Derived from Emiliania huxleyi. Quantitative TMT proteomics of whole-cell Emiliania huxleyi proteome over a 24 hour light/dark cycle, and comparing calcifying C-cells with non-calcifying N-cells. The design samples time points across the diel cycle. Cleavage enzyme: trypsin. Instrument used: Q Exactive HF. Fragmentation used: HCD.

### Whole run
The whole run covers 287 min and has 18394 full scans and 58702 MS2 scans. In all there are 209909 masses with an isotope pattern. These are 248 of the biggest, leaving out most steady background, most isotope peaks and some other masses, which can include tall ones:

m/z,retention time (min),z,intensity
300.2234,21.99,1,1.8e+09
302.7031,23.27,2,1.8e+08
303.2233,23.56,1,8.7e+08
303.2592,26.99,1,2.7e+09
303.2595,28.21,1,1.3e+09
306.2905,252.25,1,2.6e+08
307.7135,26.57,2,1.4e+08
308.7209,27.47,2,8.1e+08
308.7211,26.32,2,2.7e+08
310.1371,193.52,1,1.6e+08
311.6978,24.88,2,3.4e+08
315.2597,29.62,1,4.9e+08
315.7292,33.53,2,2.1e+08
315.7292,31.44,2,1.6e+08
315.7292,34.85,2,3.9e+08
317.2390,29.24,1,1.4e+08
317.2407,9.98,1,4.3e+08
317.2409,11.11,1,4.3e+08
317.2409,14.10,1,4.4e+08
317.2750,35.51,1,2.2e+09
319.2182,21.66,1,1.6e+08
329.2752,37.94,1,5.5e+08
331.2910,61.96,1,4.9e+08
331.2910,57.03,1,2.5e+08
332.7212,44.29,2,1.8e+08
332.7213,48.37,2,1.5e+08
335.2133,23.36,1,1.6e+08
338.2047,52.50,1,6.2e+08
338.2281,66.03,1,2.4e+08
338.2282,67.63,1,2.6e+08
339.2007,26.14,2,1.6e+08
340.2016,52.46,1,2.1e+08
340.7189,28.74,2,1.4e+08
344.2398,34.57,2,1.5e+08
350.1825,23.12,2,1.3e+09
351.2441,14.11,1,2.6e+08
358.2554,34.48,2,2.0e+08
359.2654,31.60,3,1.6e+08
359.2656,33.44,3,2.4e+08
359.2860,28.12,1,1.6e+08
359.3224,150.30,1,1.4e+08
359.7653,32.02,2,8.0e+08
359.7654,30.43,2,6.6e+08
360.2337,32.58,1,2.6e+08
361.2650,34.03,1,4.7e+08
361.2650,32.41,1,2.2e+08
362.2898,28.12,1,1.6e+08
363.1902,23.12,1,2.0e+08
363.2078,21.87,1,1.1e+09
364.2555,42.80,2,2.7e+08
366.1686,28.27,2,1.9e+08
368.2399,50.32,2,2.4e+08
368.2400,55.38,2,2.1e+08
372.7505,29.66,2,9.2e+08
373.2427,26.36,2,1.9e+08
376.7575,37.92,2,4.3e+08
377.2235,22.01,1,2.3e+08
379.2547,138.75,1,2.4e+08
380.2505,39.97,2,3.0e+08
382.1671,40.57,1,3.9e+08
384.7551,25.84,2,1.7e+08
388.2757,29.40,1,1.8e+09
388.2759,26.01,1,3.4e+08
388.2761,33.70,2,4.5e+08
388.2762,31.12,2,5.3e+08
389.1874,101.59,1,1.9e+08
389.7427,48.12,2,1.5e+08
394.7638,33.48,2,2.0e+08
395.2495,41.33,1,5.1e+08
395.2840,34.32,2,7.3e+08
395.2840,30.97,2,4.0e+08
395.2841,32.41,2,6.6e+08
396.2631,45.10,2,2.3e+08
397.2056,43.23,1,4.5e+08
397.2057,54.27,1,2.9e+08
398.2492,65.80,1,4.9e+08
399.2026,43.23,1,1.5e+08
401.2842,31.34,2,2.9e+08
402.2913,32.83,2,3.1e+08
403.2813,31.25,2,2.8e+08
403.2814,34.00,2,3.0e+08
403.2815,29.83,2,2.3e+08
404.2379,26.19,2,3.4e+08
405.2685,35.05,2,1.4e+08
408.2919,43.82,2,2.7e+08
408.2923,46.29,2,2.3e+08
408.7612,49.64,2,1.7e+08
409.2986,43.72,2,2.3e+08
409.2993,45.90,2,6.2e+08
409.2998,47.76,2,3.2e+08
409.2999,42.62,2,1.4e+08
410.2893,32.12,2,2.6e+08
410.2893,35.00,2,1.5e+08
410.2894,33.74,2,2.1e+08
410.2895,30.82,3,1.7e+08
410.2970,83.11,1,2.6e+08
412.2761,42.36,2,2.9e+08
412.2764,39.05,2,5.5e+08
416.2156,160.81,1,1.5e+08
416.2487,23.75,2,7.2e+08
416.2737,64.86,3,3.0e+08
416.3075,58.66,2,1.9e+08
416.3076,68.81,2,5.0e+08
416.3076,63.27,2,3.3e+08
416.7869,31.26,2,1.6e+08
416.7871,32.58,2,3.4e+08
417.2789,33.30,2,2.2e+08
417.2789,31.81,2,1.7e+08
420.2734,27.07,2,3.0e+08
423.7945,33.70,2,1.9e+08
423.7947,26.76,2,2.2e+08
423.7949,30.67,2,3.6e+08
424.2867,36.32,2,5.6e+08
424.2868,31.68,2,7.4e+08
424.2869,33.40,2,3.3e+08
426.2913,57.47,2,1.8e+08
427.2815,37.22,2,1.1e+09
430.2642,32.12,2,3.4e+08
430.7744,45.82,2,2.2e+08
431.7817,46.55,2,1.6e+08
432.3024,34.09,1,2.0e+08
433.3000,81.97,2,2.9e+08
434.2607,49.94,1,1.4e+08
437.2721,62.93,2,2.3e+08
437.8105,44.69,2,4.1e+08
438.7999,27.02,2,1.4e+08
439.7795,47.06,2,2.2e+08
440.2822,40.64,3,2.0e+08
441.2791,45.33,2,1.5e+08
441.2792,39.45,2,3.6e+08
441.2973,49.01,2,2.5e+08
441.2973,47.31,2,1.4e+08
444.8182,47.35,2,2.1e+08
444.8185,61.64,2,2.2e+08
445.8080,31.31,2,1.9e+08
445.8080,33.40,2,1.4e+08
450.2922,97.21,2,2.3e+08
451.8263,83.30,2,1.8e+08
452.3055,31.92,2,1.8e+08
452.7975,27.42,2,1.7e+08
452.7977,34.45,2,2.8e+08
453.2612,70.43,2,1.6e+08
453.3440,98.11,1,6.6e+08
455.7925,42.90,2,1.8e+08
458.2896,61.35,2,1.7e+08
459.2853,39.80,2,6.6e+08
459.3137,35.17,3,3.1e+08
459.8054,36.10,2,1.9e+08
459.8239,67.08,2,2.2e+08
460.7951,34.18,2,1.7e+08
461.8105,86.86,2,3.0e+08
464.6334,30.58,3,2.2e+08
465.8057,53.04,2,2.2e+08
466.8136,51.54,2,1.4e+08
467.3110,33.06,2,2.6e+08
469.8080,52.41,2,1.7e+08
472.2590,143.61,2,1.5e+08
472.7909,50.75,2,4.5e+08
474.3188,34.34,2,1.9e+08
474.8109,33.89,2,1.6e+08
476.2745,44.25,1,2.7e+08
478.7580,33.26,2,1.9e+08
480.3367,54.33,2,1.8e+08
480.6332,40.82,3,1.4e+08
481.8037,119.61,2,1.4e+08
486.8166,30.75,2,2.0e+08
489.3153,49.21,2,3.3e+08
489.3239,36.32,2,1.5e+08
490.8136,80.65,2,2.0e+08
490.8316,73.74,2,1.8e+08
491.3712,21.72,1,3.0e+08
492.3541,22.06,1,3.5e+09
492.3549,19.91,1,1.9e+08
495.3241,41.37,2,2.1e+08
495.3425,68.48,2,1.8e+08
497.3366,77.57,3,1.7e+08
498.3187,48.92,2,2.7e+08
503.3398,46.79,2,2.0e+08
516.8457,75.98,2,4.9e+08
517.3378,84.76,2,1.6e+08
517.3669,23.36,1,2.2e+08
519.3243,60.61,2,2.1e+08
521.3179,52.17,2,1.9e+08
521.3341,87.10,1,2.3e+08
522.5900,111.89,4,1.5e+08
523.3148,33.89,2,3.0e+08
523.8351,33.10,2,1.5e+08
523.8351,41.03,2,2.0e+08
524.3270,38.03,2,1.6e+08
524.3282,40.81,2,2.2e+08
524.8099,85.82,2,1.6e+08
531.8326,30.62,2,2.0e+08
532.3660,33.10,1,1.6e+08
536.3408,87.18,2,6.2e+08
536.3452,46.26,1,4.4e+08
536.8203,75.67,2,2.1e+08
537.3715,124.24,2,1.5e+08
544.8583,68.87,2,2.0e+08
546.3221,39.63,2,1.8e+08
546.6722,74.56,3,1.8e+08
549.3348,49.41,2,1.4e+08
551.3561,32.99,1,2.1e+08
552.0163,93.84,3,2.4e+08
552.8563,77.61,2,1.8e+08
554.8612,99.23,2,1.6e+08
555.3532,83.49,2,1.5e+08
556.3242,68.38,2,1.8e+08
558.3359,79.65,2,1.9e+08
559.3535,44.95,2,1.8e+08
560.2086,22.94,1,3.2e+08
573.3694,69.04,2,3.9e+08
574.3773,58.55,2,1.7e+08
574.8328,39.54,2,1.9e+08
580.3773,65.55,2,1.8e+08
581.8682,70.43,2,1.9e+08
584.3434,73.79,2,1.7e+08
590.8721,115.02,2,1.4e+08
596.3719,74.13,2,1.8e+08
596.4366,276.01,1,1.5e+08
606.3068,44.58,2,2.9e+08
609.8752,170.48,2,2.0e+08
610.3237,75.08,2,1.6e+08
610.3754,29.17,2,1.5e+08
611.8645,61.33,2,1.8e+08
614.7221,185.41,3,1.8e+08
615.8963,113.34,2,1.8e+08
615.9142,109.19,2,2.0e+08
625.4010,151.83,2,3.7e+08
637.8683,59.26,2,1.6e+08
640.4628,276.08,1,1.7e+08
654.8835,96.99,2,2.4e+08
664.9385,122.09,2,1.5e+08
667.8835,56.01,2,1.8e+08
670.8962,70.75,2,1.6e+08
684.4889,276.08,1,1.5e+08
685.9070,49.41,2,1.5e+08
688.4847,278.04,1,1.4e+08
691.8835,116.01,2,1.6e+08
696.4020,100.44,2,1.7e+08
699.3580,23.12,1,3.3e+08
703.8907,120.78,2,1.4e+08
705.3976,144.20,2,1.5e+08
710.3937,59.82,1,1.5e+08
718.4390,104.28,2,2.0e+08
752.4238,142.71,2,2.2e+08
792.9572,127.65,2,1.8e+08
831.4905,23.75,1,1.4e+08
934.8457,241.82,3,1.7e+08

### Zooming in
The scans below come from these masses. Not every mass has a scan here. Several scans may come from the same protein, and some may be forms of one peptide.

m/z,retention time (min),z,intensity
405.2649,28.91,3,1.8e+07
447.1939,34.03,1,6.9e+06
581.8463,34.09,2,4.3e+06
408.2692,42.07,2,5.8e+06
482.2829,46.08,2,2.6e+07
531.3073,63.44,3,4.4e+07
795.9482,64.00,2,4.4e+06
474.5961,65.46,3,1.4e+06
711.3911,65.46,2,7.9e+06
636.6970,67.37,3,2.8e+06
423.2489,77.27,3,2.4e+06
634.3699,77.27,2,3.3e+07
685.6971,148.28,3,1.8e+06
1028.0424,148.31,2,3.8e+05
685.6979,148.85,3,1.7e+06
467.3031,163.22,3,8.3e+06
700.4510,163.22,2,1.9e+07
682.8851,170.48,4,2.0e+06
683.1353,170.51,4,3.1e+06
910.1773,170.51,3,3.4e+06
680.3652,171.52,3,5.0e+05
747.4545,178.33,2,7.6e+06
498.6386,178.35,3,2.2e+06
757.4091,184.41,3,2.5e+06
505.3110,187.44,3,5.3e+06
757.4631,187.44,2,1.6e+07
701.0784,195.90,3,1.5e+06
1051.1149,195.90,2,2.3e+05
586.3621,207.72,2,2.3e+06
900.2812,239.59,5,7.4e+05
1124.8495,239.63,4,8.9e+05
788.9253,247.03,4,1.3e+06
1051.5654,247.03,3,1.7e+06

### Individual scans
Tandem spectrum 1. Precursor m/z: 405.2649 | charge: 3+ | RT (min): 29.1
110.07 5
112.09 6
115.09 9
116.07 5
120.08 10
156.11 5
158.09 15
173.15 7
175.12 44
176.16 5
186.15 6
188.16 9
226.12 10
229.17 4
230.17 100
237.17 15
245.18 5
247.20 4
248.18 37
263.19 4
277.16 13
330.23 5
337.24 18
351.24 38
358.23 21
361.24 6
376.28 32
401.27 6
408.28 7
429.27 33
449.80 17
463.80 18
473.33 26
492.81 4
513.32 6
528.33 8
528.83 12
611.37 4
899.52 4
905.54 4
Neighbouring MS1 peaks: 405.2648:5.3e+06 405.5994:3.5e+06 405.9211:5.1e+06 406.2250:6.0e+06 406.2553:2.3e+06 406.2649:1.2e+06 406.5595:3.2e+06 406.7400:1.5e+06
Best candidate: (+229.16)-GGK(+229.16)PQLR
Posterior probability: 0.40
Runners-up: something unlisted (0.60)
Ions assigned: 175.12 -> y1; 513.32 -> y4; 351.24 -> b3^2; 463.80 -> b5^2; 158.09 -> y1-NH3; 112.09 -> imm. R-NH3; 230.17 -> tag ion

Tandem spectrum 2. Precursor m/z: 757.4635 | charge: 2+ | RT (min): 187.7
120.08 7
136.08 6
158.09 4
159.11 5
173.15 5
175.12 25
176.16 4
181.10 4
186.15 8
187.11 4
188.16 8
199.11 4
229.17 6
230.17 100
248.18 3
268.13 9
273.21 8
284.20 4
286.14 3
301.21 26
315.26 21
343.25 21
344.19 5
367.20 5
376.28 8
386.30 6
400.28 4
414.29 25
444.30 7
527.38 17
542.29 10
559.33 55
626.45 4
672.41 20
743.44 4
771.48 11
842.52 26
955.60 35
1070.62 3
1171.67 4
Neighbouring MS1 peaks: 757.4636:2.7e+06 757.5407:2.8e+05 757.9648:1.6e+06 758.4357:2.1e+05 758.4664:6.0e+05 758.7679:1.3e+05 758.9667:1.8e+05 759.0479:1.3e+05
Best candidate: (+229.16)-LTDIVAIPTSVR
Posterior probability: 0.99
Runners-up: none close
Ions assigned: 175.12 -> y1; 743.44 -> y7; 1070.62 -> y10; 1171.67 -> y11; 343.25 -> b1; 444.30 -> b2; 559.33 -> b3; 672.41 -> b4; 771.48 -> b5; 842.52 -> b6; 955.60 -> b7; 158.09 -> y1-NH3; 344.19 -> y3-NH3; 542.29 -> y5-NH3; 315.26 -> a1; 159.11 -> int. SV-CO; 181.10 -> int. PT-H2O; 187.11 -> int. SV; 199.11 -> int. PT; 268.13 -> int. PTS-H2O; 284.20 -> int. IVA; 286.14 -> int. PTS; 230.17 -> tag ion

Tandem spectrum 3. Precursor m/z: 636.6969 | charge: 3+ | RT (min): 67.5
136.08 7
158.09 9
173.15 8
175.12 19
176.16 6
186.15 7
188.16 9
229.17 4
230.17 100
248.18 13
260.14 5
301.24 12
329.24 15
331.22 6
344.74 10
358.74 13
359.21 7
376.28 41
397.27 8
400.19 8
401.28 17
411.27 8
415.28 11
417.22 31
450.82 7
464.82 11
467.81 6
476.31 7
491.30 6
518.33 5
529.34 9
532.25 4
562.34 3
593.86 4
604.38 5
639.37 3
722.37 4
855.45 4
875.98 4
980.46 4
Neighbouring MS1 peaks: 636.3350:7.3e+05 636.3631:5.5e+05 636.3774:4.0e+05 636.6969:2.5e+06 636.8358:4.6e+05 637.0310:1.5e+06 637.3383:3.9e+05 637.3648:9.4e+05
Best candidate: (+229.16)-EK(+229.16)IVEEC(+57.02)ADK(+229.16)
Posterior probability: 0.99
Runners-up: none close
Ions assigned: 376.28 -> y1; 491.30 -> y2; 562.34 -> y3; 722.37 -> y4; 980.46 -> y6; 359.21 -> b1; 358.74 -> b2^2; 415.28 -> b3^2; 464.82 -> b4^2; 529.34 -> b5^2; 593.86 -> b6^2; 331.22 -> a1; 230.17 -> tag ion

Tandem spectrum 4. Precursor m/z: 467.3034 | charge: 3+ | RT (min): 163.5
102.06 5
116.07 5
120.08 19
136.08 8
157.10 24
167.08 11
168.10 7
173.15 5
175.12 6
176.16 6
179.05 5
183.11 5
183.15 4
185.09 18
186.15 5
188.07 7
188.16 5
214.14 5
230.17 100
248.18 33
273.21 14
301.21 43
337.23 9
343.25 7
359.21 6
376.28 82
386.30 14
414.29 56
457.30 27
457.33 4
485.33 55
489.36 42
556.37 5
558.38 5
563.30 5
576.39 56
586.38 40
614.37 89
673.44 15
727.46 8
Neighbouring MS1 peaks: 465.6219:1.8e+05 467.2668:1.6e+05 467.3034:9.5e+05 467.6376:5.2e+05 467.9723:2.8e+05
Best candidate: (+229.16)-AIAELPSLK(+229.16)
Posterior probability: 0.99
Runners-up: none close
Ions assigned: 376.28 -> y1; 489.36 -> y2; 576.39 -> y3; 673.44 -> y4; 337.23 -> y4^2; 301.21 -> b1; 414.29 -> b2; 485.33 -> b3; 614.37 -> b4; 727.46 -> b5; 558.38 -> y3-H2O; 273.21 -> a1; 386.30 -> a2; 457.33 -> a3; 586.38 -> a4; 157.10 -> int. PS-CO; 167.08 -> int. PS-H2O; 185.09 -> int. PS; 102.06 -> imm. E; 230.17 -> tag ion

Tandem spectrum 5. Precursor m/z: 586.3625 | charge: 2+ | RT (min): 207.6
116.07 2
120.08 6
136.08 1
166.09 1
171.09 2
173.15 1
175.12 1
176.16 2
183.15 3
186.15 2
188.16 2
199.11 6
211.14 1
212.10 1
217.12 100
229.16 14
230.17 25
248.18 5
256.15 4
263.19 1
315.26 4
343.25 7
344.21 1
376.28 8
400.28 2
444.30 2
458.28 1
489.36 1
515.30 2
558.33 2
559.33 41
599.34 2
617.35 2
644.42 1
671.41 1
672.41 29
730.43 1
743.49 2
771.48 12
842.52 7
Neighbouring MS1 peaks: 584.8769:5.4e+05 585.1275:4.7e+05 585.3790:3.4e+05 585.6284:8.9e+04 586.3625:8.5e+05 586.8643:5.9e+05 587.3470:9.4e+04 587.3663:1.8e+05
Relative to scan 2, the neutral mass is about 342.20 Da lighter. The peaks in common include scan 2's b1, b2, b3, b4, b5 and b6.
Best candidate: (+229.16)-LTDIVAIPT
Posterior probability: 0.99
Runners-up: none close
Ions assigned: 217.12 -> y2; 343.25 -> b1; 444.30 -> b2; 559.33 -> b3; 672.41 -> b4; 771.48 -> b5; 842.52 -> b6; 199.11 -> y2-H2O; 315.26 -> a1; 644.42 -> a4; 743.49 -> a5; 183.15 -> int. IP-CO; 211.14 -> int. IP; 230.17 -> tag ion

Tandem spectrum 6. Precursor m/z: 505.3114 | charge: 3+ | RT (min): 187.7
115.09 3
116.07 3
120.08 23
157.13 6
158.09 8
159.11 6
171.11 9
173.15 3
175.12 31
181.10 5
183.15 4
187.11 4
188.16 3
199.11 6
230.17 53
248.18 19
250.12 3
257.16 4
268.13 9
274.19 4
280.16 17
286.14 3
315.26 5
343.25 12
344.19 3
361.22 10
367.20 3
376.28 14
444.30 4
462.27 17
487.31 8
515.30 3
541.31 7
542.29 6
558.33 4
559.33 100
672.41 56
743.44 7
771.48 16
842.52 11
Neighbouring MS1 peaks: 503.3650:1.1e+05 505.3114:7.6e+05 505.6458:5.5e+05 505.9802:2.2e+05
Same neutral mass as scan 2, at another charge and at about the same time. Recurring here: that scan's b1, b2, b3, b4, b5, b6, y1 and y7.
Best candidate: (+229.16)-LTDIVAIPTSVR
Posterior probability: 0.99
Runners-up: none close
Ions assigned: 175.12 -> y1; 274.19 -> y2; 361.22 -> y3; 462.27 -> y4; 280.16 -> y5^2; 743.44 -> y7; 343.25 -> b1; 444.30 -> b2; 559.33 -> b3; 672.41 -> b4; 771.48 -> b5; 842.52 -> b6; 158.09 -> y1-NH3; 257.16 -> y2-NH3; 344.19 -> y3-NH3; 542.29 -> y5-NH3; 315.26 -> a1; 159.11 -> int. SV-CO; 171.11 -> int. VA; 181.10 -> int. PT-H2O; 187.11 -> int. SV; 199.11 -> int. PT; 268.13 -> int. PTS-H2O; 286.14 -> int. PTS; 230.17 -> tag ion

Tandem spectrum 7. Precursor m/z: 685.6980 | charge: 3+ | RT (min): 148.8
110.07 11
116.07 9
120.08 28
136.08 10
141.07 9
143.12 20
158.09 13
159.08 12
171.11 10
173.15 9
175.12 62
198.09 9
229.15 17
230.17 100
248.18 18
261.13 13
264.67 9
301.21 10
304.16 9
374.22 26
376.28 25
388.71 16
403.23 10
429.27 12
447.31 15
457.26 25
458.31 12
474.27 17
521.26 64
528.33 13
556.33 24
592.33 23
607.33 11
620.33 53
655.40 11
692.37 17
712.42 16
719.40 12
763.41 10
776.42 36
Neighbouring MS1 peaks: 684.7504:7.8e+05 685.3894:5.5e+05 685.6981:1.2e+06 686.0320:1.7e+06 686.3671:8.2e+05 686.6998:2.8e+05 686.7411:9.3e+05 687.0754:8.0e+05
Best candidate: (+229.16)-SGM(+15.99)VVGLGTGSTAAFAVER
Posterior probability: 0.99
Runners-up: none close
Ions assigned: 175.12 -> y1; 304.16 -> y2; 403.23 -> y3; 474.27 -> y4; 692.37 -> y6; 763.41 -> y7; 374.22 -> b2; 521.26 -> b3; 620.33 -> b4; 719.40 -> b5; 776.42 -> b6; 158.09 -> y1-NH3; 457.26 -> b3-CH4SO; 556.33 -> b4-CH4SO; 655.40 -> b5-CH4SO; 712.42 -> b6-CH4SO; 592.33 -> a4; 141.07 -> int. GT-H2O; 143.12 -> int. GL-CO; 159.08 -> int. GT; 171.11 -> int. GL; 120.08 -> imm. F; 230.17 -> tag ion

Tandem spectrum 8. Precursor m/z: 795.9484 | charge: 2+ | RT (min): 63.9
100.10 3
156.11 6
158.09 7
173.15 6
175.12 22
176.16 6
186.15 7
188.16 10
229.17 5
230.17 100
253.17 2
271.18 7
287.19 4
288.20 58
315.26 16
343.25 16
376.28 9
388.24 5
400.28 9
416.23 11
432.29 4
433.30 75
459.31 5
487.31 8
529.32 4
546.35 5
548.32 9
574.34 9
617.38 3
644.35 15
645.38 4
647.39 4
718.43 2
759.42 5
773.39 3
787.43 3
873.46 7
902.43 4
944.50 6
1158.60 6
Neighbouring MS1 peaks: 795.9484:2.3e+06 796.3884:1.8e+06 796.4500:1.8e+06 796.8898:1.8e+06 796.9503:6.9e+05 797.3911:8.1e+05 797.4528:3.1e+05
Best candidate: (+229.16)-LGSSANNAVDGK(+229.16)
Posterior probability: 0.99
Runners-up: none close
Ions assigned: 376.28 -> y1; 433.30 -> y2; 548.32 -> y3; 647.39 -> y4; 718.43 -> y5; 343.25 -> b1; 400.28 -> b2; 487.31 -> b3; 574.34 -> b4; 645.38 -> b5; 759.42 -> b6; 873.46 -> b7; 944.50 -> b8; 1158.60 -> b10; 315.26 -> a1; 459.31 -> a3; 546.35 -> a4; 617.38 -> a5; 787.43 -> precursor-NH3^2; 230.17 -> tag ion

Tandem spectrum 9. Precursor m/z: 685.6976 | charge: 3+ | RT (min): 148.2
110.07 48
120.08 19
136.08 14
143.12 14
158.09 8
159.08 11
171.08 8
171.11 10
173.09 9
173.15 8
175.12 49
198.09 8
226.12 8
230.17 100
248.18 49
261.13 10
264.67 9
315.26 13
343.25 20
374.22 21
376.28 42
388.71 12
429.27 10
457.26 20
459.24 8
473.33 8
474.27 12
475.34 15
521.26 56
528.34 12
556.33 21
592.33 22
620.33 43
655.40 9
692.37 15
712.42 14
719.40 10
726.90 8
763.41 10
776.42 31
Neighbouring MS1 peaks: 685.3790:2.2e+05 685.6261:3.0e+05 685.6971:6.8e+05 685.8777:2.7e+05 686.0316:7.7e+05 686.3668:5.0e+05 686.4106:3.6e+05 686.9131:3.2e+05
Same precursor as scan 7. The peaks in common include that scan's b3, b4, b5, b6, y1, y4, y6 and y7.
Best candidate: (+229.16)-SGM(+15.99)VVGLGTGSTAAFAVER
Posterior probability: 0.99
Runners-up: none close
Ions assigned: 175.12 -> y1; 474.27 -> y4; 692.37 -> y6; 763.41 -> y7; 374.22 -> b2; 521.26 -> b3; 620.33 -> b4; 719.40 -> b5; 776.42 -> b6; 158.09 -> y1-NH3; 457.26 -> b3-CH4SO; 556.33 -> b4-CH4SO; 655.40 -> b5-CH4SO; 712.42 -> b6-CH4SO; 592.33 -> a4; 120.08 -> imm. F; 230.17 -> tag ion

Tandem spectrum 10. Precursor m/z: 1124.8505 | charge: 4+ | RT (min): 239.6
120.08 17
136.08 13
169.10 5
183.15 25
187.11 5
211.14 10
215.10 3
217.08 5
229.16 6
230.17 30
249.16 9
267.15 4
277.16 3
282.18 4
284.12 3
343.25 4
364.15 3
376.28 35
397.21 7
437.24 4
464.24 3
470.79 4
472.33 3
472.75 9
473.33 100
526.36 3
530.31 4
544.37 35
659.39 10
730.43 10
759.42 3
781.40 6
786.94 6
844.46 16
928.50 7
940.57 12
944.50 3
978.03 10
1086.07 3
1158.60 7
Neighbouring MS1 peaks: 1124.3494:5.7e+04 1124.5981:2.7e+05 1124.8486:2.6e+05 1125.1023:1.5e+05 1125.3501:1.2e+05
Best candidate: (+229.16)-LGSSANNAVDGK(+229.16)DPAVTDNGLYIVDVFFDTPIADAPK(+229.16) selected as M+2
Posterior probability: 0.85
Runners-up: (+229.16)-LGSSANNAVDGK(+229.16)DPAVTDN(+0.98)GLYIVDVFFDTPIADAPK(+229.16) selected as M+1 (0.05)
Either deamidation, or the instrument picked a heavier isotope.
Ions assigned (first sequence): 376.28 -> y1; 473.33 -> y2; 544.37 -> y3; 659.39 -> y4; 730.43 -> y5; 940.57 -> y7; 470.79 -> y7^2; 343.25 -> b1; 759.42 -> b6; 944.50 -> b8; 1158.60 -> b10; 786.94 -> b12^2; 844.46 -> b13^2; 928.50 -> b15^2; 978.03 -> b16^2; 1086.07 -> b18^2; 526.36 -> y3-H2O; 169.10 -> int. PA; 183.15 -> int. PI-CO; 187.11 -> int. VD-CO; 211.14 -> int. PI; 215.10 -> int. VD; 217.08 -> int. TD; 249.16 -> int. LY-CO; 277.16 -> int. LY; 282.18 -> int. PIA; 284.12 -> int. DPA; 364.15 -> int. FDT; 397.21 -> int. PIAD; 530.31 -> int. DGK(+229.16); 120.08 -> imm. F; 136.08 -> imm. Y; 230.17 -> tag ion

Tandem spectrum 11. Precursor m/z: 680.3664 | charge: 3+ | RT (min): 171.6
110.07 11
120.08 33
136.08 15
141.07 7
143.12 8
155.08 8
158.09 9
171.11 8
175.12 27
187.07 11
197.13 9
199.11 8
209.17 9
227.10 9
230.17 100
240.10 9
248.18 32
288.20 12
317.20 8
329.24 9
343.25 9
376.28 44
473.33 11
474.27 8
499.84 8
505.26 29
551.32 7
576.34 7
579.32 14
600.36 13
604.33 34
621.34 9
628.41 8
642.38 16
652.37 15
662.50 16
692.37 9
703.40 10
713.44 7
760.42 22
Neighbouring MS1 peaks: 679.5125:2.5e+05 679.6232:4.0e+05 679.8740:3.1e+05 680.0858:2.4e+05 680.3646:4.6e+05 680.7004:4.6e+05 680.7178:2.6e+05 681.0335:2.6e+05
Relative to scan 9, the neutral mass is about 15.99 Da lighter. Shared peaks include scan 9's y1, y4 and y6. Moved by the same mass: scan 9's b3 to 505.26, b4 to 604.33, b5 to 703.40, b6 to 760.42.
Best candidate: (+229.16)-SGMVVGLGTGSTAAFAVER
Posterior probability: 0.99
Runners-up: none close
Ions assigned: 175.12 -> y1; 474.27 -> y4; 621.34 -> y5; 692.37 -> y6; 317.20 -> b1; 505.26 -> b3; 604.33 -> b4; 703.40 -> b5; 760.42 -> b6; 158.09 -> y1-NH3; 576.34 -> a4; 120.08 -> imm. F; 230.17 -> tag ion

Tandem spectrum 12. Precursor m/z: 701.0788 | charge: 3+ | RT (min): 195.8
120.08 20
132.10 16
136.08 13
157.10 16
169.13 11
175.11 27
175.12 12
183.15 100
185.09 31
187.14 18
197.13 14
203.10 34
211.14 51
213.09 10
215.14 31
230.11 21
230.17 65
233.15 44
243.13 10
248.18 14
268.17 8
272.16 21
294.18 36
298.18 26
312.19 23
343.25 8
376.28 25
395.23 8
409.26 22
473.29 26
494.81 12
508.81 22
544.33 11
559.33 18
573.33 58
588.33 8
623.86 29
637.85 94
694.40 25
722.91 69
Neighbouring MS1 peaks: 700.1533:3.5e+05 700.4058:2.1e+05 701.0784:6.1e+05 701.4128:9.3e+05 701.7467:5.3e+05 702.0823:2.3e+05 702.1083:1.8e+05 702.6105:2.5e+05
Best candidate: (+229.16)-TK(+229.16)EQAEELGIPLTTL
Posterior probability: 0.99
Runners-up: none close
Ions assigned: 132.10 -> y1; 233.15 -> y2; 544.33 -> y5; 409.26 -> b3^2; 473.29 -> b4^2; 508.81 -> b5^2; 573.33 -> b6^2; 637.85 -> b7^2; 694.40 -> b8^2; 722.91 -> b9^2; 215.14 -> y2-H2O; 268.17 -> int. GIP; 294.18 -> int. PLT-H2O; 312.19 -> int. PLT; 230.17 -> tag ion

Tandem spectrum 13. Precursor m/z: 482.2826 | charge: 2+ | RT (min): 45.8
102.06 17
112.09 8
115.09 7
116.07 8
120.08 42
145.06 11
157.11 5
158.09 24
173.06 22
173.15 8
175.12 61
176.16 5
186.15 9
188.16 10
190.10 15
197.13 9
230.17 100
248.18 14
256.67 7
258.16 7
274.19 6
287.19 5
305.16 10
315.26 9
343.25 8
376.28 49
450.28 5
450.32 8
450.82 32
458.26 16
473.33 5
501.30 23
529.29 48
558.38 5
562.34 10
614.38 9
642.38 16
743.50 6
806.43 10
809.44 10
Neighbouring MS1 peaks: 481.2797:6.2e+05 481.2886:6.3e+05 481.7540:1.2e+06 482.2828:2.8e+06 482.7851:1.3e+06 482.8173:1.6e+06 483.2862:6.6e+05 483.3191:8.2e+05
Best candidate: (+229.16)-GGGGALFR
Posterior probability: 0.99
Runners-up: none close
Ions assigned: 175.12 -> y1; 287.19 -> b1; 458.26 -> b4; 529.29 -> b5; 642.38 -> b6; 157.11 -> y1-H2O; 158.09 -> y1-NH3; 305.16 -> y2-NH3; 501.30 -> a5; 614.38 -> a6; 112.09 -> imm. R-NH3; 120.08 -> imm. F; 230.17 -> tag ion

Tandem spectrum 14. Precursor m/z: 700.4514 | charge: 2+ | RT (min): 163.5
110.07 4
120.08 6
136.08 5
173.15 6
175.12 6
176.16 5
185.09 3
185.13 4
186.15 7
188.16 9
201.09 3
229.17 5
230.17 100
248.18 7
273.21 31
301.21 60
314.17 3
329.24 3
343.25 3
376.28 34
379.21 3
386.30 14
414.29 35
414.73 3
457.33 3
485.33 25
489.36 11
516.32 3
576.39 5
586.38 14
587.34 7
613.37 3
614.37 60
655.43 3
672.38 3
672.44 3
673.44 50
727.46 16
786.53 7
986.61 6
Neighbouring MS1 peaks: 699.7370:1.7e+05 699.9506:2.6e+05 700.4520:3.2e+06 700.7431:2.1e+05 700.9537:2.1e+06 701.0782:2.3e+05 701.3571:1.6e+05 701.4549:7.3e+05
Same neutral mass as scan 4, at another charge and at about the same time. Recurring here: that scan's b2, b3, b4, b5, y1, y2, y3 and y4.
Best candidate: (+229.16)-AIAELPSLK(+229.16)
Posterior probability: 0.99
Runners-up: none close
Ions assigned: 376.28 -> y1; 489.36 -> y2; 576.39 -> y3; 673.44 -> y4; 786.53 -> y5; 986.61 -> y7; 301.21 -> b1; 414.29 -> b2; 485.33 -> b3; 614.37 -> b4; 727.46 -> b5; 655.43 -> y4-H2O; 273.21 -> a1; 386.30 -> a2; 457.33 -> a3; 586.38 -> a4; 185.09 -> int. PS; 185.13 -> int. IA; 201.09 -> int. AE; 314.17 -> int. IAE; 230.17 -> tag ion

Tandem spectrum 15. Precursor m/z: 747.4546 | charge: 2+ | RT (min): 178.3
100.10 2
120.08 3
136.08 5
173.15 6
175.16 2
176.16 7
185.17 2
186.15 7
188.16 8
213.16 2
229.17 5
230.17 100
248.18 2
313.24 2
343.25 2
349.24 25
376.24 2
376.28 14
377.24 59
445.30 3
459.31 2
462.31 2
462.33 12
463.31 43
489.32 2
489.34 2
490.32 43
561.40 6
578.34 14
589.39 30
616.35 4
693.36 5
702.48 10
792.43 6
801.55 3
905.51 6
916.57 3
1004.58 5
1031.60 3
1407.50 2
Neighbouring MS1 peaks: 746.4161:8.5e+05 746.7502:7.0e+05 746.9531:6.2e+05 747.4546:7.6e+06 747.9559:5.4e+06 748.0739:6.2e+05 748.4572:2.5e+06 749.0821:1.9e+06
Best candidate: (+229.16)-FIVIVDDSK(+229.16)
Posterior probability: 0.99
Runners-up: none close
Ions assigned: 376.28 -> y1; 463.31 -> y2; 578.34 -> y3; 693.36 -> y4; 792.43 -> y5; 905.51 -> y6; 1004.58 -> y7; 377.24 -> b1; 490.32 -> b2; 589.39 -> b3; 702.48 -> b4; 801.55 -> b5; 916.57 -> b6; 1031.60 -> b7; 445.30 -> y2-H2O; 349.24 -> a1; 462.33 -> a2; 561.40 -> a3; 185.17 -> int. IV-CO; 213.16 -> int. IV; 120.08 -> imm. F; 230.17 -> tag ion

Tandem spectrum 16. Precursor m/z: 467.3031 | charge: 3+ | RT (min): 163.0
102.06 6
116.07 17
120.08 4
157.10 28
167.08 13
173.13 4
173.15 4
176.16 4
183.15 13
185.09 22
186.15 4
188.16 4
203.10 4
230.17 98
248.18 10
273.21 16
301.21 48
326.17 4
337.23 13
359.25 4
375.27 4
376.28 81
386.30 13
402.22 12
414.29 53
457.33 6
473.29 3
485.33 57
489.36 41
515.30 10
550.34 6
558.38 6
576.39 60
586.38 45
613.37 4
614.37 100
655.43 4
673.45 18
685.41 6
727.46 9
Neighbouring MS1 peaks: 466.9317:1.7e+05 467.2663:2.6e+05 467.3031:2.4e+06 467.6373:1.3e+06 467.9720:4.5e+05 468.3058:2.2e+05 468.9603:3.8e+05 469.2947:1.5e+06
Same neutral mass as scan 14, at another charge and at about the same time. Shared peaks include scan 14's b2, b3, b4, b5, y1, y2, y3 and y4.
Best candidate: (+229.16)-AIAELPSLK(+229.16)
Posterior probability: 0.99
Runners-up: none close
Ions assigned: 376.28 -> y1; 489.36 -> y2; 576.39 -> y3; 673.45 -> y4; 337.23 -> y4^2; 301.21 -> b1; 414.29 -> b2; 485.33 -> b3; 614.37 -> b4; 727.46 -> b5; 359.25 -> y1-NH3; 558.38 -> y3-H2O; 655.43 -> y4-H2O; 273.21 -> a1; 386.30 -> a2; 457.33 -> a3; 586.38 -> a4; 157.10 -> int. PS-CO; 167.08 -> int. PS-H2O; 185.09 -> int. PS; 102.06 -> imm. E; 230.17 -> tag ion

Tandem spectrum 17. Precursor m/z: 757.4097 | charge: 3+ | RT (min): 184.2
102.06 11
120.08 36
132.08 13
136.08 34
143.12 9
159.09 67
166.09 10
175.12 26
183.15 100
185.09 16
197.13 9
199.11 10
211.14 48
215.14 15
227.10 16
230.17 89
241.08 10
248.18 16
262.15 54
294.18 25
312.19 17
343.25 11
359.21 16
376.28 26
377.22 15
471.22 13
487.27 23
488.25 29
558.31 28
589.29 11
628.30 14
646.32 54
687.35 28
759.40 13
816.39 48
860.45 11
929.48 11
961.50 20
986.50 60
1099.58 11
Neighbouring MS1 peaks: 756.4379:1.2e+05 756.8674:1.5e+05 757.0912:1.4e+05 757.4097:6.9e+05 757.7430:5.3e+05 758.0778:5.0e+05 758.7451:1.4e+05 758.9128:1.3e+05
Best candidate: (+229.16)-EQAEELGIPLTTLGTPESR
Posterior probability: 0.99
Runners-up: none close
Ions assigned: 175.12 -> y1; 262.15 -> y2; 488.25 -> y4; 589.29 -> y5; 646.32 -> y6; 759.40 -> y7; 860.45 -> y8; 961.50 -> y9; 359.21 -> b1; 487.27 -> b2; 558.31 -> b3; 687.35 -> b4; 816.39 -> b5; 929.48 -> b6; 986.50 -> b7; 1099.58 -> b8; 471.22 -> y4-NH3; 628.30 -> y6-H2O; 183.15 -> int. IP-CO; 197.13 -> int. LT-H2O; 199.11 -> int. TP; 211.14 -> int. IP; 215.14 -> int. LT; 227.10 -> int. PE; 294.18 -> int. PLT-H2O; 312.19 -> int. PLT; 102.06 -> imm. E; 230.17 -> tag ion

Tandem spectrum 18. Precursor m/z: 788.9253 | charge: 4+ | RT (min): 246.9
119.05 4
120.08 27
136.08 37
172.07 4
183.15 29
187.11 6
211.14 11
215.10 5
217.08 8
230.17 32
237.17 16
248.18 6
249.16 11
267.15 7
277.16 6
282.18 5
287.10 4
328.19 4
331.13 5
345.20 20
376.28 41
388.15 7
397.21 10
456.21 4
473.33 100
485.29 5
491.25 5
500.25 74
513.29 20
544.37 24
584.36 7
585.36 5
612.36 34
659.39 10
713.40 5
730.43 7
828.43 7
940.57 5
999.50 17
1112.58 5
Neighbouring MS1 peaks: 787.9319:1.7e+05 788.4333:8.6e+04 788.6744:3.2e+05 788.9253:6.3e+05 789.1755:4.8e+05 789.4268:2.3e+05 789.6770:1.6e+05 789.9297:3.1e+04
Best candidate: (+229.16)-DPAVTDNGLYIVDVFFDTPIADAPK(+229.16) selected as M+1
Posterior probability: 0.99
Runners-up: none close
Ions assigned: 376.28 -> y1; 473.33 -> y2; 237.17 -> y2^2; 544.37 -> y3; 659.39 -> y4; 730.43 -> y5; 940.57 -> y7; 345.20 -> b1; 513.29 -> b3; 612.36 -> b4; 713.40 -> b5; 828.43 -> b6; 999.50 -> b8; 1112.58 -> b9; 485.29 -> a3; 584.36 -> a4; 172.07 -> int. NG; 183.15 -> int. PI-CO; 187.11 -> int. VD-CO; 211.14 -> int. PI; 215.10 -> int. VD; 217.08 -> int. TD; 249.16 -> int. LY-CO; 277.16 -> int. LY; 282.18 -> int. PIA; 287.10 -> int. DNG; 328.19 -> int. IVD; 331.13 -> int. TDN; 388.15 -> int. TDNG; 397.21 -> int. PIAD; 491.25 -> int. YIVD; 120.08 -> imm. F; 136.08 -> imm. Y; 230.17 -> tag ion

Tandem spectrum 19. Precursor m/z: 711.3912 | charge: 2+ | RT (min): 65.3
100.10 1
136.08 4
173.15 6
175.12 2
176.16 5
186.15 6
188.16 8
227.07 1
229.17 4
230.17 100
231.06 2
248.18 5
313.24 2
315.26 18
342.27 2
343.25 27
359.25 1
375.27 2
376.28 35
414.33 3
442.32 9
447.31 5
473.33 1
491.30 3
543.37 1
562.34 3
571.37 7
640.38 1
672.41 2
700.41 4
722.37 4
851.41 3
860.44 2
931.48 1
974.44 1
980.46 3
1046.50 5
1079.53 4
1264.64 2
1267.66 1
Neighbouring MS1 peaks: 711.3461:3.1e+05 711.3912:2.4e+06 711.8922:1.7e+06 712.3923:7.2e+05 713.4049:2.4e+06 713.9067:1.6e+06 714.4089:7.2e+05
Against scan 3, this peptide measures about 486.30 Da lighter. Shared peaks include scan 3's y1, y2, y3, y4 and y6.
Best candidate: (+229.16)-IVEEC(+57.02)ADK(+229.16)
Posterior probability: 0.99
Runners-up: none close
Ions assigned: 376.28 -> y1; 491.30 -> y2; 562.34 -> y3; 722.37 -> y4; 851.41 -> y5; 980.46 -> y6; 1079.53 -> y7; 343.25 -> b1; 442.32 -> b2; 571.37 -> b3; 700.41 -> b4; 860.44 -> b5; 931.48 -> b6; 1046.50 -> b7; 359.25 -> y1-NH3; 315.26 -> a1; 414.33 -> a2; 543.37 -> a3; 672.41 -> a4; 230.17 -> tag ion

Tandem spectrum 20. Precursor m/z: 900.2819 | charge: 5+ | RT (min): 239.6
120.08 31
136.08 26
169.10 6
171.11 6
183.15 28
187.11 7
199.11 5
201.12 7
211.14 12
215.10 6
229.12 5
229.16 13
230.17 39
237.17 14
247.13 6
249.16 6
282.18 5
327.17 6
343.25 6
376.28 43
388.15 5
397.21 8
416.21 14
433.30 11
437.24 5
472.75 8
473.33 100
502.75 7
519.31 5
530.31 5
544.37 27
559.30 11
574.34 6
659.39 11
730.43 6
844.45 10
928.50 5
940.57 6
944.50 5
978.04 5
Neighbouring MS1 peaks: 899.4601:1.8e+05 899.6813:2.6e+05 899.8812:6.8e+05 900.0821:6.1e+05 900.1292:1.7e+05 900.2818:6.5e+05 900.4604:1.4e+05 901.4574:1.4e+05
Best candidate: (+229.16)-LGSSANNAVDGK(+229.16)DPAVTDNGLYIVDVFFDTPIADAPK(+229.16) selected as M+3
Posterior probability: 0.75
Runners-up: (+229.16)-LGSSANNAVDGK(+229.16)DPAVTDN(+0.98)GLYIVDVFFDTPIADAPK(+229.16) selected as M+2 (0.15)
Either deamidation, or the instrument picked a heavier isotope.
Ions assigned (first sequence): 376.28 -> y1; 473.33 -> y2; 237.17 -> y2^2; 544.37 -> y3; 659.39 -> y4; 730.43 -> y5; 940.57 -> y7; 343.25 -> b1; 574.34 -> b4; 944.50 -> b8; 844.45 -> b13^2; 928.50 -> b15^2; 978.04 -> b16^2; 169.10 -> int. PA; 171.11 -> int. AV; 183.15 -> int. PI-CO; 187.11 -> int. VD-CO; 199.11 -> int. TP; 201.12 -> int. VT; 211.14 -> int. PI; 215.10 -> int. VD; 282.18 -> int. PIA; 388.15 -> int. TDNG; 397.21 -> int. PIAD; 530.31 -> int. DGK(+229.16); 120.08 -> imm. F; 136.08 -> imm. Y; 230.17 -> tag ion

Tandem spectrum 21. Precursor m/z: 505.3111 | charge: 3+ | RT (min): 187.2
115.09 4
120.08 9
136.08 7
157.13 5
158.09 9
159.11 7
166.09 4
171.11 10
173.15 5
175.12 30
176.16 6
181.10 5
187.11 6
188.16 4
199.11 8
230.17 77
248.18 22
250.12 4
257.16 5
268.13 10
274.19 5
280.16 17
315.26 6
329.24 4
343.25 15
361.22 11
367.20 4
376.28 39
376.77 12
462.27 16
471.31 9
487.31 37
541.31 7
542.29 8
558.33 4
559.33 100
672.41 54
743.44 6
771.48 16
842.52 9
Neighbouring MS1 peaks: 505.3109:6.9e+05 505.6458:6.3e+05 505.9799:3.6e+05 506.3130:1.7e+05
Same precursor as scan 6. The peaks in common include that scan's b5, b6, y1, y2, y3, y4, y5^2 and y7.
Best candidate: (+229.16)-LTDIVAIPTSVR
Posterior probability: 0.99
Runners-up: none close
Ions assigned: 175.12 -> y1; 274.19 -> y2; 361.22 -> y3; 462.27 -> y4; 280.16 -> y5^2; 743.44 -> y7; 343.25 -> b1; 559.33 -> b3; 672.41 -> b4; 771.48 -> b5; 842.52 -> b6; 158.09 -> y1-NH3; 257.16 -> y2-NH3; 542.29 -> y5-NH3; 315.26 -> a1; 159.11 -> int. SV-CO; 171.11 -> int. VA; 181.10 -> int. PT-H2O; 187.11 -> int. SV; 199.11 -> int. PT; 230.17 -> tag ion

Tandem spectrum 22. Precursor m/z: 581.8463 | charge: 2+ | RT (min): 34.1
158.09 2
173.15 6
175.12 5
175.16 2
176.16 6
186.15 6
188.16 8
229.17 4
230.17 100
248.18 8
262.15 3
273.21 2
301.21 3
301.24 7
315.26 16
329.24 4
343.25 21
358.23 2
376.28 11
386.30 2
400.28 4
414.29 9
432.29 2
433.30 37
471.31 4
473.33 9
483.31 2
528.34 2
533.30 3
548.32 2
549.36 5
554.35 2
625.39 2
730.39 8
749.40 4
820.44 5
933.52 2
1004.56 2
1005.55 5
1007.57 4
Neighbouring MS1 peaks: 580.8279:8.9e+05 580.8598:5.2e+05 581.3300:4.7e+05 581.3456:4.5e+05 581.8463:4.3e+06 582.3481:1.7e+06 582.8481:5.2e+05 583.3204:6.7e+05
Best candidate: (+229.16)-LAGDSGGK(+229.16)
Posterior probability: 0.55
Runners-up: something unlisted (0.45)
Ions assigned: 376.28 -> y1; 433.30 -> y2; 749.40 -> y6; 820.44 -> y7; 343.25 -> b1; 414.29 -> b2; 471.31 -> b3; 730.39 -> b6; 315.26 -> a1; 386.30 -> a2; 230.17 -> tag ion

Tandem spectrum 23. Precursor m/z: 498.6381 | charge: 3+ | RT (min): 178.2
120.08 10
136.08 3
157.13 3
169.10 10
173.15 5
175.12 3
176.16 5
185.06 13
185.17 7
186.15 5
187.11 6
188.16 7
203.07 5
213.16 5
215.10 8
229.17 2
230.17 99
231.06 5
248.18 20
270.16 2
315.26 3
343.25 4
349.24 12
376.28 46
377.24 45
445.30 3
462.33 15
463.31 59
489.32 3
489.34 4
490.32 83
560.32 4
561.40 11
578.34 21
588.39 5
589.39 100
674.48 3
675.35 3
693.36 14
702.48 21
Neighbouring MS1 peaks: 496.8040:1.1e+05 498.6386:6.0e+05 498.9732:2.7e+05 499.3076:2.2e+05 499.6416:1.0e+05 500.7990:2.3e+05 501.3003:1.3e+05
Same neutral mass as scan 15, in a different charge state and at about the same time. Shared peaks include that scan's b1, b2, b3, b4, y1, y2, y3 and y4.
Best candidate: (+229.16)-FIVIVDDSK(+229.16)
Posterior probability: 0.99
Runners-up: none close
Ions assigned: 376.28 -> y1; 463.31 -> y2; 578.34 -> y3; 693.36 -> y4; 377.24 -> b1; 490.32 -> b2; 589.39 -> b3; 702.48 -> b4; 445.30 -> y2-H2O; 560.32 -> y3-H2O; 675.35 -> y4-H2O; 349.24 -> a1; 462.33 -> a2; 561.40 -> a3; 674.48 -> a4; 185.06 -> int. DS-H2O; 185.17 -> int. IV-CO; 187.11 -> int. VD-CO; 203.07 -> int. DS; 213.16 -> int. IV; 215.10 -> int. VD; 231.06 -> int. DD; 120.08 -> imm. F; 230.17 -> tag ion

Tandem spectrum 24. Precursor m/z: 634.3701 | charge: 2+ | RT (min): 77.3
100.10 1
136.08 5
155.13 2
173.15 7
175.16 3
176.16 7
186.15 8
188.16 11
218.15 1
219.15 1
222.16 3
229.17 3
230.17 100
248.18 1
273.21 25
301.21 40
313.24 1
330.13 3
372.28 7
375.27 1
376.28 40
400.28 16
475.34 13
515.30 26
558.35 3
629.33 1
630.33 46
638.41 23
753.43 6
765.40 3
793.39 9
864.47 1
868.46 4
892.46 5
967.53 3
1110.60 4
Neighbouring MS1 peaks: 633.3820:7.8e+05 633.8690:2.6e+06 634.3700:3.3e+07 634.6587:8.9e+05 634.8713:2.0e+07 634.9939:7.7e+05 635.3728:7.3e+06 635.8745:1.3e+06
Best candidate: (+229.16)-AVDDYVK(+229.16)
Posterior probability: 0.99
Runners-up: none close
Ions assigned: 376.28 -> y1; 475.34 -> y2; 638.41 -> y3; 753.43 -> y4; 868.46 -> y5; 967.53 -> y6; 301.21 -> b1; 400.28 -> b2; 515.30 -> b3; 630.33 -> b4; 793.39 -> b5; 892.46 -> b6; 273.21 -> a1; 372.28 -> a2; 765.40 -> a5; 864.47 -> a6; 330.13 -> int. VDD; 136.08 -> imm. Y; 230.17 -> tag ion

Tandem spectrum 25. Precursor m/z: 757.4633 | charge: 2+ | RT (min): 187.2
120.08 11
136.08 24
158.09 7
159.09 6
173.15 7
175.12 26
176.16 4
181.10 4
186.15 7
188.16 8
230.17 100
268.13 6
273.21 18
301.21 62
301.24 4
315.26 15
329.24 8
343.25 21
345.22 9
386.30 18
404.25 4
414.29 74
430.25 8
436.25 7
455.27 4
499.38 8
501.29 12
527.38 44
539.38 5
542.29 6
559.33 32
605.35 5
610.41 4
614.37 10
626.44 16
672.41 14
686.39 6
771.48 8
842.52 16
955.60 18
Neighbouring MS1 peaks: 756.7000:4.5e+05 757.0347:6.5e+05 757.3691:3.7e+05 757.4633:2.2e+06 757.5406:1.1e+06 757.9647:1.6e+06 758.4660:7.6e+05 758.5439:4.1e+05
The same neutral mass as scan 6, at another charge. Shared peaks include that scan's b1, b3, b4, b5, b6 and y1.
Best candidate: (+229.16)-LTDIVAIPTSVR
Posterior probability: 0.99
Runners-up: none close
Ions assigned: 175.12 -> y1; 343.25 -> b1; 559.33 -> b3; 672.41 -> b4; 771.48 -> b5; 842.52 -> b6; 955.60 -> b7; 158.09 -> y1-NH3; 542.29 -> y5-NH3; 315.26 -> a1; 230.17 -> tag ion

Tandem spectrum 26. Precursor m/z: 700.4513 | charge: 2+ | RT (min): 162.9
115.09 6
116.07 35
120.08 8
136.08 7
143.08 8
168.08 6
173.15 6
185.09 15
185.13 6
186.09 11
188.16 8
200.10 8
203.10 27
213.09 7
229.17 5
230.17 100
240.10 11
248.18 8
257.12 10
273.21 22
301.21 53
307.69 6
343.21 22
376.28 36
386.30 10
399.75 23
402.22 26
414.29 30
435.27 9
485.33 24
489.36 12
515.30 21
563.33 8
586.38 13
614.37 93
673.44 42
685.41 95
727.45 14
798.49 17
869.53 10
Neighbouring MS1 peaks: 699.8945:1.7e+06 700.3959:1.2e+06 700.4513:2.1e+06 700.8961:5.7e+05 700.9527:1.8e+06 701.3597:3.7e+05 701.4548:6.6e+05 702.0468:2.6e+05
The same precursor as scan 14. Recurring here: scan 14's b1, b2, b3, b4, b5, y1, y2 and y4.
Best candidate: (+229.16)-AIAELPSLK(+229.16)
Posterior probability: 0.99
Runners-up: none close
Ions assigned: 376.28 -> y1; 489.36 -> y2; 673.44 -> y4; 301.21 -> b1; 414.29 -> b2; 485.33 -> b3; 614.37 -> b4; 727.45 -> b5; 273.21 -> a1; 386.30 -> a2; 586.38 -> a4; 230.17 -> tag ion

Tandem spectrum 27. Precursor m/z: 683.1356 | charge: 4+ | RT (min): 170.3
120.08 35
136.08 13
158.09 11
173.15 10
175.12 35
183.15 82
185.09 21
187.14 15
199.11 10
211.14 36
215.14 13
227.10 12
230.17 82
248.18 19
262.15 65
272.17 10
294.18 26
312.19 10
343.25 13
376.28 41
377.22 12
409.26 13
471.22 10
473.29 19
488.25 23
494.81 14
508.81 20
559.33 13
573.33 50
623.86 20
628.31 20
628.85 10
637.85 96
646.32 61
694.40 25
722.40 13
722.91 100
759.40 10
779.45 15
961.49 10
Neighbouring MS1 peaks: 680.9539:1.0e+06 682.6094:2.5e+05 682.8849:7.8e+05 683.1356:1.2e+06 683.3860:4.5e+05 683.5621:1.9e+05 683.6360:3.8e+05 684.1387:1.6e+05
Best candidate: (+229.16)-TK(+229.16)EQAEELGIPLTTLGTPESR selected as M+1
Posterior probability: 0.99
Runners-up: none close
Ions assigned: 175.12 -> y1; 262.15 -> y2; 488.25 -> y4; 646.32 -> y6; 759.40 -> y7; 961.49 -> y9; 409.26 -> b3^2; 473.29 -> b4^2; 508.81 -> b5^2; 573.33 -> b6^2; 637.85 -> b7^2; 694.40 -> b8^2; 722.91 -> b9^2; 779.45 -> b10^2; 158.09 -> y1-NH3; 471.22 -> y4-NH3; 628.31 -> y6-H2O; 628.85 -> b7-H2O^2; 183.15 -> int. IP-CO; 187.14 -> int. LT-CO; 199.11 -> int. TP; 211.14 -> int. IP; 215.14 -> int. LT; 227.10 -> int. PE; 294.18 -> int. PLT-H2O; 312.19 -> int. PLT; 230.17 -> tag ion

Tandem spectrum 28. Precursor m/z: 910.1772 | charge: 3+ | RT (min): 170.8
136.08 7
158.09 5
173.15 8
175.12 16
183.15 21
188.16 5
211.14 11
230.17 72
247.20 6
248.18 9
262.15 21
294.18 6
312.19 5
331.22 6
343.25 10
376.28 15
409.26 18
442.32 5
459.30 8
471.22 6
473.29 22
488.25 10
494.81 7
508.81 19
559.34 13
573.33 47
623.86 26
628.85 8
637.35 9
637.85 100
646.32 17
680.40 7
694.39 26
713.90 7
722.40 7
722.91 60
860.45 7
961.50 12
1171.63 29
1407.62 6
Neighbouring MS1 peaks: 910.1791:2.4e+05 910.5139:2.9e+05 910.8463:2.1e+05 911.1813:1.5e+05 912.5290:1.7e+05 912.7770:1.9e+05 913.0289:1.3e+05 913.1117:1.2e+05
Against scan 17, the neutral mass is about 458.30 Da heavier. Recurring here: that scan's y1, y2, y4, y6, y8 and y9.
Best candidate: (+229.16)-TK(+229.16)EQAEELGIPLTTLGTPESR
Posterior probability: 0.99
Runners-up: none close
Ions assigned: 175.12 -> y1; 262.15 -> y2; 488.25 -> y4; 646.32 -> y6; 860.45 -> y8; 961.50 -> y9; 1171.63 -> y11; 331.22 -> b1; 409.26 -> b3^2; 473.29 -> b4^2; 508.81 -> b5^2; 573.33 -> b6^2; 637.85 -> b7^2; 694.39 -> b8^2; 722.91 -> b9^2; 158.09 -> y1-NH3; 471.22 -> y4-NH3; 628.85 -> b7-H2O^2; 713.90 -> b9-H2O^2; 183.15 -> int. IP-CO; 211.14 -> int. IP; 294.18 -> int. PLT-H2O; 312.19 -> int. PLT; 230.17 -> tag ion

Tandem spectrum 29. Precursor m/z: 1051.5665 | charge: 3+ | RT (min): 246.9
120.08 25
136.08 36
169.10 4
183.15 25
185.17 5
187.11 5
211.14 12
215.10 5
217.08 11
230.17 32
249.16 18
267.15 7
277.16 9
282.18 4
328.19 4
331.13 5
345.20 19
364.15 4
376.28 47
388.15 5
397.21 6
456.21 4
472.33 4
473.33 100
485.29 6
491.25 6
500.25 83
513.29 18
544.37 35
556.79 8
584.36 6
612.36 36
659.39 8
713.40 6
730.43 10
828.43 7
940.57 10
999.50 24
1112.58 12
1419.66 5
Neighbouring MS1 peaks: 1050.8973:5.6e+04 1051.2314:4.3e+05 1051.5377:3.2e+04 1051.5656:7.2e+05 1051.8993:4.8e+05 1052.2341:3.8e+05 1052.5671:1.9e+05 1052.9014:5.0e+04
Best candidate: (+229.16)-DPAVTDNGLYIVDVFFDTPIADAPK(+229.16) selected as M+1
Posterior probability: 0.99
Runners-up: none close
Ions assigned: 376.28 -> y1; 473.33 -> y2; 544.37 -> y3; 659.39 -> y4; 730.43 -> y5; 940.57 -> y7; 345.20 -> b1; 513.29 -> b3; 612.36 -> b4; 713.40 -> b5; 828.43 -> b6; 999.50 -> b8; 1112.58 -> b9; 485.29 -> a3; 584.36 -> a4; 169.10 -> int. PA; 183.15 -> int. PI-CO; 187.11 -> int. VD-CO; 211.14 -> int. PI; 215.10 -> int. VD; 217.08 -> int. TD; 249.16 -> int. LY-CO; 277.16 -> int. LY; 282.18 -> int. PIA; 328.19 -> int. IVD; 331.13 -> int. TDN; 364.15 -> int. FDT; 388.15 -> int. TDNG; 397.21 -> int. PIAD; 491.25 -> int. YIVD; 120.08 -> imm. F; 136.08 -> imm. Y; 230.17 -> tag ion

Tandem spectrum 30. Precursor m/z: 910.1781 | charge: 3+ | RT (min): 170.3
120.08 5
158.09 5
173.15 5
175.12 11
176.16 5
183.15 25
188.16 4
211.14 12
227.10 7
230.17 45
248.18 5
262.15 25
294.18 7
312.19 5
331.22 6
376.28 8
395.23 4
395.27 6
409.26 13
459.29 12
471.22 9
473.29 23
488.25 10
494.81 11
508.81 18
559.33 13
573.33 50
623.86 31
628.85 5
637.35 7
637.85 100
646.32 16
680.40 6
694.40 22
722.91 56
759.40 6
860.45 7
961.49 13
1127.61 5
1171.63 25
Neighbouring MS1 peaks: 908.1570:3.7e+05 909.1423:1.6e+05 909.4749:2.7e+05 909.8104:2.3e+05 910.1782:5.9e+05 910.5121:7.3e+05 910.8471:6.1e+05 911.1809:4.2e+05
Same precursor as scan 28. Recurring here: scan 28's b9^2, y1, y2, y4, y6, y8, y9 and y11.
Best candidate: (+229.16)-TK(+229.16)EQAEELGIPLTTLGTPESR
Posterior probability: 0.99
Runners-up: none close
Ions assigned: 175.12 -> y1; 262.15 -> y2; 488.25 -> y4; 646.32 -> y6; 759.40 -> y7; 860.45 -> y8; 961.49 -> y9; 1171.63 -> y11; 331.22 -> b1; 409.26 -> b3^2; 473.29 -> b4^2; 508.81 -> b5^2; 573.33 -> b6^2; 637.85 -> b7^2; 694.40 -> b8^2; 722.91 -> b9^2; 158.09 -> y1-NH3; 471.22 -> y4-NH3; 628.85 -> b7-H2O^2; 183.15 -> int. IP-CO; 211.14 -> int. IP; 227.10 -> int. PE; 294.18 -> int. PLT-H2O; 312.19 -> int. PLT; 230.17 -> tag ion

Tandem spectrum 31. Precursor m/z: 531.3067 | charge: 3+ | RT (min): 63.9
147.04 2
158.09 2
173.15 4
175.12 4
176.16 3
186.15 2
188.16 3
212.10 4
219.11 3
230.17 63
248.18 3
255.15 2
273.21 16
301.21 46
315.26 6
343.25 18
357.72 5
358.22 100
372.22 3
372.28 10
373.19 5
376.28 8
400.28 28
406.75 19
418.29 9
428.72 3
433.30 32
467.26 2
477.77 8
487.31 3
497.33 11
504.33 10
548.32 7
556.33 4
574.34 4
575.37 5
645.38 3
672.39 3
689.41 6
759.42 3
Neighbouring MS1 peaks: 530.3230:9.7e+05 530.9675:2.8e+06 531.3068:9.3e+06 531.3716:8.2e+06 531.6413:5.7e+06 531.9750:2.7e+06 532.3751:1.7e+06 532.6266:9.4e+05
Best candidate: (+229.16)-LGSSANNAVDGK(+229.16) selected as M+1
Posterior probability: 0.90
Runners-up: none close
Ions assigned: 376.28 -> y1; 433.30 -> y2; 548.32 -> y3; 343.25 -> b1; 400.28 -> b2; 487.31 -> b3; 574.34 -> b4; 645.38 -> b5; 759.42 -> b6; 556.33 -> b4-H2O; 315.26 -> a1; 372.28 -> a2; 230.17 -> tag ion

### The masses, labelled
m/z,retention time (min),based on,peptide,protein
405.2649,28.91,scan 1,(+229.16)-GGK(+229.16)PQLR (only a guess),"ribose-5-phosphate isomerase (R1FK83), if the peptide is right"
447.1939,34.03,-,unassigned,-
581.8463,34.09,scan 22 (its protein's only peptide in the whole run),(+229.16)-LAGDSGGK(+229.16) (uncertain),"2Fe-2S ferredoxin-type domain-containing protein (R1B2F8), if the peptide is right (rests on one peptide)"
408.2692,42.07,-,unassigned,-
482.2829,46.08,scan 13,(+229.16)-GGGGALFR,ribose-5-phosphate isomerase (R1FK83)
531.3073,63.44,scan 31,(+229.16)-LGSSANNAVDGK(+229.16) selected as M+1,ribose-5-phosphate isomerase (R1FK83)
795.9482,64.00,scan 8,(+229.16)-LGSSANNAVDGK(+229.16),ribose-5-phosphate isomerase (R1FK83)
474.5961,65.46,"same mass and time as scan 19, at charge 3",(+229.16)-IVEEC(+57.02)ADK(+229.16),ribose-5-phosphate isomerase (R1FK83)
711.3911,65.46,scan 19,(+229.16)-IVEEC(+57.02)ADK(+229.16),ribose-5-phosphate isomerase (R1FK83)
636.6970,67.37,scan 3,(+229.16)-EK(+229.16)IVEEC(+57.02)ADK(+229.16),ribose-5-phosphate isomerase (R1FK83)
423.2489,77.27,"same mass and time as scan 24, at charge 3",(+229.16)-AVDDYVK(+229.16),ribose-5-phosphate isomerase (R1FK83)
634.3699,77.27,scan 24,(+229.16)-AVDDYVK(+229.16),ribose-5-phosphate isomerase (R1FK83)
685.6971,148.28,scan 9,(+229.16)-SGM(+15.99)VVGLGTGSTAAFAVER,ribose-5-phosphate isomerase (R1FK83)
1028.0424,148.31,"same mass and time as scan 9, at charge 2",(+229.16)-SGM(+15.99)VVGLGTGSTAAFAVER,ribose-5-phosphate isomerase (R1FK83)
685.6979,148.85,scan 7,(+229.16)-SGM(+15.99)VVGLGTGSTAAFAVER,ribose-5-phosphate isomerase (R1FK83)
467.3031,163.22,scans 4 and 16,(+229.16)-AIAELPSLK(+229.16),ribose-5-phosphate isomerase (R1FK83)
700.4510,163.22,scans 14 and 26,(+229.16)-AIAELPSLK(+229.16),ribose-5-phosphate isomerase (R1FK83)
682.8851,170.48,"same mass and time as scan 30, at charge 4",(+229.16)-TK(+229.16)EQAEELGIPLTTLGTPESR,ribose-5-phosphate isomerase (R1FK83)
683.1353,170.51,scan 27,(+229.16)-TK(+229.16)EQAEELGIPLTTLGTPESR selected as M+1,ribose-5-phosphate isomerase (R1FK83)
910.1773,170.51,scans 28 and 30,(+229.16)-TK(+229.16)EQAEELGIPLTTLGTPESR,ribose-5-phosphate isomerase (R1FK83)
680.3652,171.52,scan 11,(+229.16)-SGMVVGLGTGSTAAFAVER,ribose-5-phosphate isomerase (R1FK83)
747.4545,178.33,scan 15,(+229.16)-FIVIVDDSK(+229.16),ribose-5-phosphate isomerase (R1FK83)
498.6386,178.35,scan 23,(+229.16)-FIVIVDDSK(+229.16),ribose-5-phosphate isomerase (R1FK83)
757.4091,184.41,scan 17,(+229.16)-EQAEELGIPLTTLGTPESR,ribose-5-phosphate isomerase (R1FK83)
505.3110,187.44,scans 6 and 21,(+229.16)-LTDIVAIPTSVR,ribose-5-phosphate isomerase (R1FK83)
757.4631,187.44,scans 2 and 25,(+229.16)-LTDIVAIPTSVR,ribose-5-phosphate isomerase (R1FK83)
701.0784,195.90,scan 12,(+229.16)-TK(+229.16)EQAEELGIPLTTL,ribose-5-phosphate isomerase (R1FK83)
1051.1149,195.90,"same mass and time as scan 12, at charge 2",(+229.16)-TK(+229.16)EQAEELGIPLTTL,ribose-5-phosphate isomerase (R1FK83)
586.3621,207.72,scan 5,(+229.16)-LTDIVAIPT,ribose-5-phosphate isomerase (R1FK83)
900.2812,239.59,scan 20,(+229.16)-LGSSANNAVDGK(+229.16)DPAVTDNGLYIVDVFFDTPIADAPK(+229.16) selected as M+3 (uncertain),ribose-5-phosphate isomerase (R1FK83)
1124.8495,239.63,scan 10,(+229.16)-LGSSANNAVDGK(+229.16)DPAVTDNGLYIVDVFFDTPIADAPK(+229.16) selected as M+2,ribose-5-phosphate isomerase (R1FK83)
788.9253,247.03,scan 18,(+229.16)-DPAVTDNGLYIVDVFFDTPIADAPK(+229.16) selected as M+1,ribose-5-phosphate isomerase (R1FK83)
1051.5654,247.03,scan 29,(+229.16)-DPAVTDNGLYIVDVFFDTPIADAPK(+229.16) selected as M+1,ribose-5-phosphate isomerase (R1FK83)

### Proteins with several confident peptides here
- Scans 2, 3, 4, 5, 6, 7, 8, 9, 10, 11, 12, 13, 14, 15, 16, 17, 18, 19, 20, 21, 23, 24, 25, 26, 27, 28, 29, 30 and 31: 15 peptides of ribose-5-phosphate isomerase (EMIHUDRAFT_351398, R1FK83). These scans cover residues 43-68, 78-110, 133-159, 185-193 and 201-237 of its 273 residues. Scan 1 may belong here too.